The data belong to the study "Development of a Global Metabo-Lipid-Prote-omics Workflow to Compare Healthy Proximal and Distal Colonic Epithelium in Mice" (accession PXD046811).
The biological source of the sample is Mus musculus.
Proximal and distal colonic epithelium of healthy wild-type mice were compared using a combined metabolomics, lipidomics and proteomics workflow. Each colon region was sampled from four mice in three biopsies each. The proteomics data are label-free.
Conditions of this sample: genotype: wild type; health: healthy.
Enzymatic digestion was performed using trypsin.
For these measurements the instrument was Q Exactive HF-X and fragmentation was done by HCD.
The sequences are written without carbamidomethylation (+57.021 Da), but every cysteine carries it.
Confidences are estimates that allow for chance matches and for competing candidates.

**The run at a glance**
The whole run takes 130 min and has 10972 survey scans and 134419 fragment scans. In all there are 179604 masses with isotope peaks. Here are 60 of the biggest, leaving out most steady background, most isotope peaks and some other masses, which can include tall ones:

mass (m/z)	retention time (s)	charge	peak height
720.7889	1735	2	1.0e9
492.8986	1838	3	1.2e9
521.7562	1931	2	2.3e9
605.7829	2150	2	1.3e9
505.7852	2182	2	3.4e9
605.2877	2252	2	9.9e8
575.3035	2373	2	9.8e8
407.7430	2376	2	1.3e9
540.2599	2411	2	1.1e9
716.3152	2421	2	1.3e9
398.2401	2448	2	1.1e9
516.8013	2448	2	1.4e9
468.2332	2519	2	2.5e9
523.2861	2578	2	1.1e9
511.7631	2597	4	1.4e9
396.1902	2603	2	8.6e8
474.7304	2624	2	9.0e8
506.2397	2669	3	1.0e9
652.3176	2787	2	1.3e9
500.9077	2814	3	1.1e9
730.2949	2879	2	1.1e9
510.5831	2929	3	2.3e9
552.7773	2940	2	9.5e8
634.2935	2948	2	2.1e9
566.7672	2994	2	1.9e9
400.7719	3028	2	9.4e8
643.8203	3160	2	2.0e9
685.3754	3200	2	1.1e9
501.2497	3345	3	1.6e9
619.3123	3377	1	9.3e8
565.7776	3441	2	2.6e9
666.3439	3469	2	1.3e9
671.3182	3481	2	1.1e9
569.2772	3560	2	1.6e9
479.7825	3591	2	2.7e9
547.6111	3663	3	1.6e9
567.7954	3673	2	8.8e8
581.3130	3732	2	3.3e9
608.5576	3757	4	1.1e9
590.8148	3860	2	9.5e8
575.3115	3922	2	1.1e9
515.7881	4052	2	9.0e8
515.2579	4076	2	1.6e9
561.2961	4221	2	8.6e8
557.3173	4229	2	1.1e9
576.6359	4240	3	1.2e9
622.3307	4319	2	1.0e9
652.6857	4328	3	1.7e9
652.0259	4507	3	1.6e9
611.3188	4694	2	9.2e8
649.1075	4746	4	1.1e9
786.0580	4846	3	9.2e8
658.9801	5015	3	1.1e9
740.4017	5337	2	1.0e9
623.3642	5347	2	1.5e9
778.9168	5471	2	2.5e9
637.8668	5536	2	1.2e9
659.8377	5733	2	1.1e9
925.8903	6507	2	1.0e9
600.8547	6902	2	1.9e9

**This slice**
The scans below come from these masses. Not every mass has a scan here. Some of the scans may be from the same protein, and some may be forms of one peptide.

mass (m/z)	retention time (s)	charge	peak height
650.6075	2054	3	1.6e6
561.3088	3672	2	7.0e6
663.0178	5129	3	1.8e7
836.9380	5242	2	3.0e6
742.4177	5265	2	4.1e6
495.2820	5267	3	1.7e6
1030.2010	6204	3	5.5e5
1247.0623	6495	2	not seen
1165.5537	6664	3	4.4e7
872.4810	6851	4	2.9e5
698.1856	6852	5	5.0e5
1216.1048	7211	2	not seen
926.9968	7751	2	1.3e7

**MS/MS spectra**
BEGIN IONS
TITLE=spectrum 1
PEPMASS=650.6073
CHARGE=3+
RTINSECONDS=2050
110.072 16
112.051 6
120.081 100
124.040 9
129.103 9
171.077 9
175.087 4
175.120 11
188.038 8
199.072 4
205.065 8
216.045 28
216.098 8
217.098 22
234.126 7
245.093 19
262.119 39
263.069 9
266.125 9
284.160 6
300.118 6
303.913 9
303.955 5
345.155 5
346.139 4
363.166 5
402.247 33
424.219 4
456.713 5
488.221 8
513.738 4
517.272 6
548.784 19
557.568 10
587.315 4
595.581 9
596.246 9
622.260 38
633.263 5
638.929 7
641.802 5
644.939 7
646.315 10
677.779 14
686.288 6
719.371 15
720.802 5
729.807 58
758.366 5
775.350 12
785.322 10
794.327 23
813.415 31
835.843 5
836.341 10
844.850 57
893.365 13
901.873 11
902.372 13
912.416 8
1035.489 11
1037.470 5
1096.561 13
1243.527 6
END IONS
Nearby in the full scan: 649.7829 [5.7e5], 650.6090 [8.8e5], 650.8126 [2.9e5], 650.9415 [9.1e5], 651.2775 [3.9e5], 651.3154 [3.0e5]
Ranking:
1. FNTESQGCNHEEDAGVR [99%]
Annotation:
m/z 110.072: immonium H
m/z 120.081: immonium F
m/z 175.120: y1
m/z 216.098: internal-NT
m/z 234.126: a2
m/z 245.093: b2-17
m/z 262.119: b2
m/z 345.155: b3-18
m/z 346.139: b3-17
m/z 363.166: b3
m/z 402.247: y4
m/z 456.713: y8^2
m/z 513.738: y9^2
m/z 517.272: y5
m/z 622.260: y11^2
m/z 644.939: precursor-17^3
m/z 646.315: y6
m/z 677.779: y12-17^2
m/z 686.288: y12^2
m/z 720.802: y13-18^2
m/z 729.807: y13^2
m/z 775.350: y7
m/z 785.322: y14-18^2
m/z 794.327: y14^2
m/z 835.843: y15-18^2
m/z 836.341: y15-17^2
m/z 844.850: y15^2
m/z 893.365: y16-17^2
m/z 901.873: y16^2
m/z 902.372: y16^2 13C
m/z 912.416: y8

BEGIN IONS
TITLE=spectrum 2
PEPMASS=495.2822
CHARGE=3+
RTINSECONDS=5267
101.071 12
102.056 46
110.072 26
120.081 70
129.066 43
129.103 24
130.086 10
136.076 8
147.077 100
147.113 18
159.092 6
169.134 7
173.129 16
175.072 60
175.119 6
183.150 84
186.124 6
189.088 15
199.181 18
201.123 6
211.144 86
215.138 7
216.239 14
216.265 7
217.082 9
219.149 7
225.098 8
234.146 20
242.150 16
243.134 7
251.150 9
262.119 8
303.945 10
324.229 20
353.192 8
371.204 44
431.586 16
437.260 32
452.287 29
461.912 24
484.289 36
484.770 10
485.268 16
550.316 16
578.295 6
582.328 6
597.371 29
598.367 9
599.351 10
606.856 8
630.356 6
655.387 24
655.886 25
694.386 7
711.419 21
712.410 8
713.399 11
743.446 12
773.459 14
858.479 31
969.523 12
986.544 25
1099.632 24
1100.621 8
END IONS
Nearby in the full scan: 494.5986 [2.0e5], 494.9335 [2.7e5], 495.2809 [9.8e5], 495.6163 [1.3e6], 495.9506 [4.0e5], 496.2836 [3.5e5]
Ranking:
1. SSPLIQFNLLHSK [99%]
Annotation:
m/z 101.071: immonium Q
m/z 110.072: immonium H
m/z 120.081: immonium F
m/z 129.103: y1-18
m/z 130.086: y1-17
m/z 147.077: a2
m/z 147.113: y1
m/z 175.072: b2
m/z 183.150: internal-PL-28
m/z 211.144: internal-PL
m/z 225.098: internal-HS
m/z 234.146: y2
m/z 242.150: internal-IQ
m/z 251.150: internal-LH
m/z 262.119: internal-FN
m/z 324.229: internal-PLI
m/z 353.192: y3-18
m/z 371.204: y3
m/z 437.260: y11^3
m/z 452.287: internal-PLIQ
m/z 484.289: y4
m/z 484.770: y8-18^2
m/z 485.268: y8-17^2
m/z 550.316: y9^2
m/z 597.371: y5
m/z 606.856: y10^2
m/z 655.387: y11^2
m/z 655.886: y11^2 13C
m/z 694.386: y6-17
m/z 711.419: y6
m/z 713.399: internal-PLIQFN
m/z 858.479: y7
m/z 969.523: y8-17
m/z 986.544: y8
m/z 1099.632: y9

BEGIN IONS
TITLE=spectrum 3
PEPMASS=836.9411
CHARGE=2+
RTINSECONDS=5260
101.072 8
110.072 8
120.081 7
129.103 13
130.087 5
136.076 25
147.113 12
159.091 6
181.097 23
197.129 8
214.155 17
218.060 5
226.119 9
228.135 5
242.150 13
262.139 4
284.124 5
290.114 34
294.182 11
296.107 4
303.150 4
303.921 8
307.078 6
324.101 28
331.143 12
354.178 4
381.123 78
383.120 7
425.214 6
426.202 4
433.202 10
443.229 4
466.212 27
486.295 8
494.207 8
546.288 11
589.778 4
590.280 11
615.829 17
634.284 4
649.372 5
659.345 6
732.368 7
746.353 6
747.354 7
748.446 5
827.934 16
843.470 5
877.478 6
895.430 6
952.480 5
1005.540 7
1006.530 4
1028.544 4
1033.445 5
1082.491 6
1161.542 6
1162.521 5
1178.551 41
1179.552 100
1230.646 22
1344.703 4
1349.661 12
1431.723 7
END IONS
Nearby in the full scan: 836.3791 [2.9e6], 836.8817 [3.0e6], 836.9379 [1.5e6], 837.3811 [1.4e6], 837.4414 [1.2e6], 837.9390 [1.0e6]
Ranking:
1. QLSNPQQEVQNIFK [99%]
Annotation:
m/z 101.072: a1
m/z 120.081: immonium F
m/z 129.103: y1-18
m/z 130.087: y1-17
m/z 147.113: y1
m/z 214.155: a2
m/z 242.150: b2
m/z 294.182: y2
m/z 354.178: internal-PQQ
m/z 425.214: b4-18
m/z 426.202: b4-17
m/z 443.229: b4
m/z 615.829: y10^2
m/z 649.372: y5
m/z 748.446: y6
m/z 827.934: precursor-18^2
m/z 877.478: y7
m/z 1005.540: y8
m/z 1230.646: y10
m/z 1344.703: y11
m/z 1431.723: y12
Likely interfering peptide: YCGLPGEYWLGNDK (2+), giving y2 262.139, b2 324.101, b3 381.123, y4 433.202, b4 494.207, y5 546.288, y6 732.368, y7 895.430, y10 1178.551

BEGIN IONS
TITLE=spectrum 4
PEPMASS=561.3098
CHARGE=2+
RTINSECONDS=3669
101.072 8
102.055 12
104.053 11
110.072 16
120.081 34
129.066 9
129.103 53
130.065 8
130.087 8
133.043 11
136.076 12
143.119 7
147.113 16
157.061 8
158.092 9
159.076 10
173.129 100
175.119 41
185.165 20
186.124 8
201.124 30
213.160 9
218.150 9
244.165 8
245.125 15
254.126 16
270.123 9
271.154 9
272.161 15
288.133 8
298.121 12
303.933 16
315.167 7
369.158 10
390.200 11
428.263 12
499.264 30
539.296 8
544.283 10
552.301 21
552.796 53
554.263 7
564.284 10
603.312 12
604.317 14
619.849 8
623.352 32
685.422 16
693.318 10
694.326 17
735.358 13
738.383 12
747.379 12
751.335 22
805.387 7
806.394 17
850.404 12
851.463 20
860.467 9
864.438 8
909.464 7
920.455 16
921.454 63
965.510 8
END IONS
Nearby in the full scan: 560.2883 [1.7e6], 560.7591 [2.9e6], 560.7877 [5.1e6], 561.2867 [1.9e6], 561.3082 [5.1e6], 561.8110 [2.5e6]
Ranking:
1. NRLDTFLSR [99%]
Annotation:
m/z 120.081: immonium F
m/z 158.092: y1-17
m/z 175.119: y1
m/z 245.125: y2-17
m/z 254.126: b2-17
m/z 271.154: b2
m/z 499.264: b4
m/z 552.301: precursor-18^2
m/z 552.796: precursor-17^2
m/z 623.352: y5
m/z 738.383: y6
m/z 747.379: b6
m/z 851.463: y7
m/z 860.467: b7

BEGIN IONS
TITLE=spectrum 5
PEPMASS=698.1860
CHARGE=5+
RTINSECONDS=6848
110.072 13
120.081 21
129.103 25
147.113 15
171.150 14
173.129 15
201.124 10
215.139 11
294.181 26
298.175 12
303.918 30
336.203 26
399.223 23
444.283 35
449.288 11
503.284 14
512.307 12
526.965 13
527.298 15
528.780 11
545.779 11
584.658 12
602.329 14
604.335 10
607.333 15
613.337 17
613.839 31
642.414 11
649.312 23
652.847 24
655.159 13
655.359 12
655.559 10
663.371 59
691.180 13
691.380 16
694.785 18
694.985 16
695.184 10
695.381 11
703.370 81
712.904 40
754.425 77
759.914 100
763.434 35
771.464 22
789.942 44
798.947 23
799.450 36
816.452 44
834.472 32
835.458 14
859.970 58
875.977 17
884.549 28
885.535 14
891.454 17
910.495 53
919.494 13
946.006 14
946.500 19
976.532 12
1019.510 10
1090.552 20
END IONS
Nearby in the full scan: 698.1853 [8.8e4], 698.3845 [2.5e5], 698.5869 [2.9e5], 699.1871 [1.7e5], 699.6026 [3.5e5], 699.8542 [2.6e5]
Ranking:
1. VVHLLNDQHLGVVTAATSLITTLAQKNPEEFK [99%]
Annotation:
m/z 110.072: immonium H
m/z 120.081: immonium F
m/z 129.103: y1-18
m/z 147.113: y1
m/z 171.150: a2
m/z 173.129: internal-VT-28
m/z 201.124: internal-VT
m/z 215.139: internal-IT
m/z 294.181: y2
m/z 336.203: b3
m/z 449.288: b4
m/z 528.780: b9^2
m/z 545.779: y9^2
m/z 602.329: y10^2
m/z 607.333: y16^3
m/z 613.839: b11^2
m/z 649.312: y5
m/z 652.847: y11^2
m/z 663.371: b12^2
m/z 694.785: precursor-17^5
m/z 694.985: precursor-17^5 13C
m/z 695.184: precursor-17^5 13C2
m/z 695.381: precursor-17^5 13C3
m/z 703.370: y12^2
m/z 712.904: b13^2
m/z 754.425: y21^3
m/z 759.914: y13^2
m/z 763.434: b14^2
m/z 789.942: b15-18^2
m/z 798.947: b15^2
m/z 799.450: b15^2 13C
m/z 816.452: y14^2
m/z 834.472: b16^2
m/z 859.970: y15^2
m/z 875.977: b17-18^2
m/z 891.454: y7
m/z 910.495: y16^2
m/z 919.494: b8
m/z 946.006: y17^2
m/z 946.500: y17^2 13C
m/z 976.532: b19-17^2
m/z 1019.510: y8
m/z 1090.552: y9

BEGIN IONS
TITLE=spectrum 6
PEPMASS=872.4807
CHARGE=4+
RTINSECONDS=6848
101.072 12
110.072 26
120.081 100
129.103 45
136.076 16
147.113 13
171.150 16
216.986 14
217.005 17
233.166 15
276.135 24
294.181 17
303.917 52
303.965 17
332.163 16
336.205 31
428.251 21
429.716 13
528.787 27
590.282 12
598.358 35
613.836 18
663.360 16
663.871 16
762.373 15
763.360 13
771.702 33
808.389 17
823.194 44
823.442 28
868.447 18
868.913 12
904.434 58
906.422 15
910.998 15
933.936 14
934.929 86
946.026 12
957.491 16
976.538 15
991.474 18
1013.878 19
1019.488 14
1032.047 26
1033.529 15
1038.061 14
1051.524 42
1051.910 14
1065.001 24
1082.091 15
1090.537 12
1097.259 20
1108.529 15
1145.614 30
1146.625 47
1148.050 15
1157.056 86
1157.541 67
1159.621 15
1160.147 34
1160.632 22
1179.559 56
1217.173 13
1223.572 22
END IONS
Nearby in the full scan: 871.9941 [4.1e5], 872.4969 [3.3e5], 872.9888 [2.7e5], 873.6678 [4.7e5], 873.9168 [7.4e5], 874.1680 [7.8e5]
The same neutral mass as scan 5, at another charge and at about the same time. The peaks in common include that scan's b3, b9^2, b11^2, b12^2, y1, y2, y9 and y17^2.
Ranking:
1. VVHLLNDQHLGVVTAATSLITTLAQKNPEEFK [90%]
Annotation:
m/z 101.072: immonium Q
m/z 110.072: immonium H
m/z 120.081: immonium F
m/z 129.103: y1-18
m/z 147.113: y1
m/z 171.150: a2
m/z 294.181: y2
m/z 336.205: b3
m/z 528.787: b9^2
m/z 613.836: b11^2
m/z 663.360: b12^2
m/z 763.360: y6
m/z 946.026: y17^2
m/z 976.538: b19-17^2
m/z 1032.047: y19^2
m/z 1090.537: y9
m/z 1159.621: y22^2

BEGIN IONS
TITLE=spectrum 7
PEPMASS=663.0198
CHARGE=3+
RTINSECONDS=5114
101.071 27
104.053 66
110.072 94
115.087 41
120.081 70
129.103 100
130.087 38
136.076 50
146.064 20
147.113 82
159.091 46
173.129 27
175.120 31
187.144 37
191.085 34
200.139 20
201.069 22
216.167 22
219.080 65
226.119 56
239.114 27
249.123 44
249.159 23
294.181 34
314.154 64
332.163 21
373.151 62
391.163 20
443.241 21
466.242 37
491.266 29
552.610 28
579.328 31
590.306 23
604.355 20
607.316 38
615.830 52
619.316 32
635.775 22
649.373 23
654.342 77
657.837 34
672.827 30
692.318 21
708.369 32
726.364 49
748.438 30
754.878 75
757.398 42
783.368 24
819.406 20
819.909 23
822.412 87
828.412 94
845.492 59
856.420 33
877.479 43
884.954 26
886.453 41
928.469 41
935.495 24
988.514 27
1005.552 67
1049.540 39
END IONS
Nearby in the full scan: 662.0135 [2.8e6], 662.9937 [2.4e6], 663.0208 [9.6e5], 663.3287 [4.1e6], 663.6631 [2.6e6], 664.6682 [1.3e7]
Against scan 3, this peptide measures about 314.17 Da heavier. Recurring here: that scan's y1, y2, y5, y6, y7 and y10^2. Shifted by that mass: that scan's b4 to 757.398 (b6 here).
Ranking:
1. WKQLSNPQQEVQNIFK [99%]
Annotation:
m/z 101.071: immonium Q
m/z 120.081: immonium F
m/z 129.103: y1-18
m/z 130.087: y1-17
m/z 147.113: y1
m/z 159.091: immonium W
m/z 294.181: y2
m/z 443.241: b3
m/z 607.316: y10-17^2
m/z 615.830: y10^2
m/z 649.373: y5
m/z 748.438: y6
m/z 757.398: b6
m/z 877.479: y7
m/z 988.514: y8-17
Likely interfering peptide: EFNLNELYQR (2+), giving y1 175.120, b3 391.163, y3 466.242, y4 579.328, y5 708.369, y6 822.412, y7 935.495, y8 1049.540

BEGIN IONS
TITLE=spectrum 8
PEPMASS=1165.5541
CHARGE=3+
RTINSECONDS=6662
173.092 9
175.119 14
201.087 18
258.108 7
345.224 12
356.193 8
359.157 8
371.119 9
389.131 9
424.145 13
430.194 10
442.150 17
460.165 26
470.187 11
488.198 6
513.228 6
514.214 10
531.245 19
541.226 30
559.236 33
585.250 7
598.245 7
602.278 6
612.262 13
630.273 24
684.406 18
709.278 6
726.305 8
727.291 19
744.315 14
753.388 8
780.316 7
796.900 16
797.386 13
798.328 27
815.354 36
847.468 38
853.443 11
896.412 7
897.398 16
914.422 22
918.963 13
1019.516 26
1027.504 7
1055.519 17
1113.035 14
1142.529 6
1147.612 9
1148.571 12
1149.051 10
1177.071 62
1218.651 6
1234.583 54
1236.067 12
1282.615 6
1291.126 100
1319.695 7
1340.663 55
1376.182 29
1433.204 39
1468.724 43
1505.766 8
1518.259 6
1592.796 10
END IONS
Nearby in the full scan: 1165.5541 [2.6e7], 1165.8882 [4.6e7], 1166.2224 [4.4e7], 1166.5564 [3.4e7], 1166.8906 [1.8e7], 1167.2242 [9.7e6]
Ranking:
1. AEGSDVANAVLDGADCIMLSGETAKGDYPLEAVR [99%]
Annotation:
m/z 173.092: a2
m/z 175.119: y1
m/z 201.087: b2
m/z 258.108: b3
m/z 345.224: y3
m/z 356.193: internal-VANA
m/z 359.157: internal-GSDV
m/z 389.131: internal-EGSD
m/z 460.165: b5
m/z 531.245: a6
m/z 541.226: b6-18
m/z 559.236: b6
m/z 602.278: a7
m/z 612.262: b7-18
m/z 630.273: b7
m/z 684.406: y6
m/z 726.305: b8-18
m/z 727.291: b8-17
m/z 744.315: b8
m/z 753.388: y14^2
m/z 796.900: y15^2
m/z 798.328: b9-17
m/z 815.354: b9
m/z 847.468: y7
m/z 853.443: y16^2
m/z 896.412: b10-18
m/z 897.398: b10-17
m/z 914.422: b10
m/z 918.963: y17^2
m/z 1019.516: y9
m/z 1027.504: b11
m/z 1055.519: y19^2
m/z 1113.035: y20^2
m/z 1142.529: b12
m/z 1147.612: y10
m/z 1177.071: y22^2
m/z 1218.651: y11
m/z 1234.583: y23^2
m/z 1282.615: y24-17^2
m/z 1291.126: y24^2
m/z 1319.695: y12
m/z 1340.663: y25^2
m/z 1376.182: y26^2
m/z 1433.204: y27^2
m/z 1468.724: y28^2
m/z 1505.766: y14
m/z 1518.259: y29^2
m/z 1592.796: y15

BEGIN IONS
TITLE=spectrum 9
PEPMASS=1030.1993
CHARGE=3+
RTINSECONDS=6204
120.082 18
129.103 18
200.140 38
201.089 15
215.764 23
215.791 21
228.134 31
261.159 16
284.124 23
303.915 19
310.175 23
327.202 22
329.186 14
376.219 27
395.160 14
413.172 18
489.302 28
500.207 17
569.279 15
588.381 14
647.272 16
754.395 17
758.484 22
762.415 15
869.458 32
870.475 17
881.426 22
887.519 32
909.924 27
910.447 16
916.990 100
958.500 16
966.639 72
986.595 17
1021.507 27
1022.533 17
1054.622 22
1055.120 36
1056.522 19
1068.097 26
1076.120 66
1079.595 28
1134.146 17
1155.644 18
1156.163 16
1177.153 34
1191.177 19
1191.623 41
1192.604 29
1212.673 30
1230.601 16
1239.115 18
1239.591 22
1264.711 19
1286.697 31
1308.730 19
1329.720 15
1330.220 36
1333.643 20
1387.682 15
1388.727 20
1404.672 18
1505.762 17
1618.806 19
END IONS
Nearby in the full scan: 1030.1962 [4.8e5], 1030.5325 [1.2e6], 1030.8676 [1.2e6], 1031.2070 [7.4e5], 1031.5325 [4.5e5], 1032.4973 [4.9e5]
Ranking: none found

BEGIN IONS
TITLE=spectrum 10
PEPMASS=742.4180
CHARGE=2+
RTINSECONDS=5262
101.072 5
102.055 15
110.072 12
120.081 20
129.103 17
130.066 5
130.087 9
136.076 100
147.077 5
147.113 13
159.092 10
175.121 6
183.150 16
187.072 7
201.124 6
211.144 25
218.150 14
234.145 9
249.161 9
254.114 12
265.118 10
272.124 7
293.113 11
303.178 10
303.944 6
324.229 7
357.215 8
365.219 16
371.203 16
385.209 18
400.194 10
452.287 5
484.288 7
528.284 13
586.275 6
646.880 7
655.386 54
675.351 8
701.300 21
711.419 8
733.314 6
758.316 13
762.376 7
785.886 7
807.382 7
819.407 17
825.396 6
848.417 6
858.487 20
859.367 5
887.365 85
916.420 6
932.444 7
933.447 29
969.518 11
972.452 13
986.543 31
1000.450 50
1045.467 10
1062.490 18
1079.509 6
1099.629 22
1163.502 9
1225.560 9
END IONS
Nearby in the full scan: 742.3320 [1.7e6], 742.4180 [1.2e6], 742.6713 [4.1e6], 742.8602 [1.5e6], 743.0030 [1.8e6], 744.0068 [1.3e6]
Same neutral mass as scan 2, at another charge and at about the same time. Recurring here: scan 2's y2, y3, y4, y6, y7, y8, y9 and y11^2.
Ranking:
1. SSPLIQFNLLHSK [99%]
Annotation:
m/z 101.072: immonium Q
m/z 110.072: immonium H
m/z 120.081: immonium F
m/z 129.103: y1-18
m/z 130.087: y1-17
m/z 147.077: a2
m/z 147.113: y1
m/z 234.145: y2
m/z 254.114: b3-18
m/z 272.124: b3
m/z 324.229: internal-PLI
m/z 357.215: a4
m/z 371.203: y3
m/z 385.209: b4
m/z 452.287: internal-PLIQ
m/z 484.288: y4
m/z 655.386: y11^2
m/z 711.419: y6
m/z 858.487: y7
m/z 969.518: y8-17
m/z 986.543: y8
m/z 1099.629: y9
Likely interfering peptide: RQDWDGELYENGSFYFAK (3+), giving y2 218.150, y3 365.219, b3 400.194, y4 528.284, b4 586.275, y5 675.351, b5 701.300, y7 819.407, b7 887.365, y8 933.447, b8 1000.450, y9 1062.490, y10 1225.560

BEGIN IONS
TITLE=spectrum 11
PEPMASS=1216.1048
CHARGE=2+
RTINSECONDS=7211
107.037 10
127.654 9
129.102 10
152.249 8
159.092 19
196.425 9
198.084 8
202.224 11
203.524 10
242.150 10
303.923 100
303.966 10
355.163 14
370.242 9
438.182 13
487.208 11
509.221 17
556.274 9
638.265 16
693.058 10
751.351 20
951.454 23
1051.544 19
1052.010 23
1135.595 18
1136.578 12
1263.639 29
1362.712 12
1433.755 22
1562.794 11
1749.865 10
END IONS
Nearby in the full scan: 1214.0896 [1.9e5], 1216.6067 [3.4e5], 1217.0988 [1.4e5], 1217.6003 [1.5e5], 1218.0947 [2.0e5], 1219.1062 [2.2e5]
Ranking:
1. IQSPQEWEAVQALTVLEACMK [99%]
Annotation:
m/z 129.102: y1-18
m/z 159.092: immonium W
m/z 242.150: b2
m/z 355.163: internal-PQE
m/z 438.182: y3
m/z 509.221: y4
m/z 638.265: y5
m/z 751.351: y6
m/z 951.454: y8
m/z 1052.010: y18^2
m/z 1135.595: y10
m/z 1263.639: y11
m/z 1362.712: y12
m/z 1433.755: y13
m/z 1562.794: y14

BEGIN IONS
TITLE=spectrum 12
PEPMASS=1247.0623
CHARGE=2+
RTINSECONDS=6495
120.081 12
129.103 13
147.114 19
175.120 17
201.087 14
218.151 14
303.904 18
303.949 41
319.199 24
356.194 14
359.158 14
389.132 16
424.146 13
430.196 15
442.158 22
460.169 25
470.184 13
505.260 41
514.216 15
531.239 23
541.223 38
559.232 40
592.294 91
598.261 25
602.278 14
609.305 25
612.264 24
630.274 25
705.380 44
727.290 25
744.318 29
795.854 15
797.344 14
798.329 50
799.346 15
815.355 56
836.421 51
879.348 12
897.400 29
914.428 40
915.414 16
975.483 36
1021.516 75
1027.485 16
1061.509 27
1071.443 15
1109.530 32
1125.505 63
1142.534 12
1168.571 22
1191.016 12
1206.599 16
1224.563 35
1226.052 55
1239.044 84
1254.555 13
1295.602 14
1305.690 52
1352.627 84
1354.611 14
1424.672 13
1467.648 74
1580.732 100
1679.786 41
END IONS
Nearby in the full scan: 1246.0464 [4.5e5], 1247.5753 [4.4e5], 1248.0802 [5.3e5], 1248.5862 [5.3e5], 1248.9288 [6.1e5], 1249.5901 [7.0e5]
Ranking: unknown

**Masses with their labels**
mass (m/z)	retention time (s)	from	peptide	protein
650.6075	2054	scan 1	FNTESQGCNHEEDAGVR	Loxl2
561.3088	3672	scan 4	NRLDTFLSR	Inpp1
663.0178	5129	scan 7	WKQLSNPQQEVQNIFK	Ap2a2
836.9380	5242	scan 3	QLSNPQQEVQNIFK	Ap2a2
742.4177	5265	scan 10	SSPLIQFNLLHSK	Ap2a2
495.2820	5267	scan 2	SSPLIQFNLLHSK	Ap2a2
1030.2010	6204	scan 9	unknown	-
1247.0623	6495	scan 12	unknown	-
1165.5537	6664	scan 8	AEGSDVANAVLDGADCIMLSGETAKGDYPLEAVR	Pkm
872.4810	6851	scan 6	VVHLLNDQHLGVVTAATSLITTLAQKNPEEFK	Ap2a2
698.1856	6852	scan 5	VVHLLNDQHLGVVTAATSLITTLAQKNPEEFK	Ap2a2
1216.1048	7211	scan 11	IQSPQEWEAVQALTVLEACMK	Gga3
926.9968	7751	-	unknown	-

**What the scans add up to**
- Scans 2, 3, 5, 6, 7 and 10: 4 peptides of AP-2 complex subunit alpha-2 (Ap2a2, P17427). These scans cover residues 192-223, 516-528 and 840-855 of its 938 residues.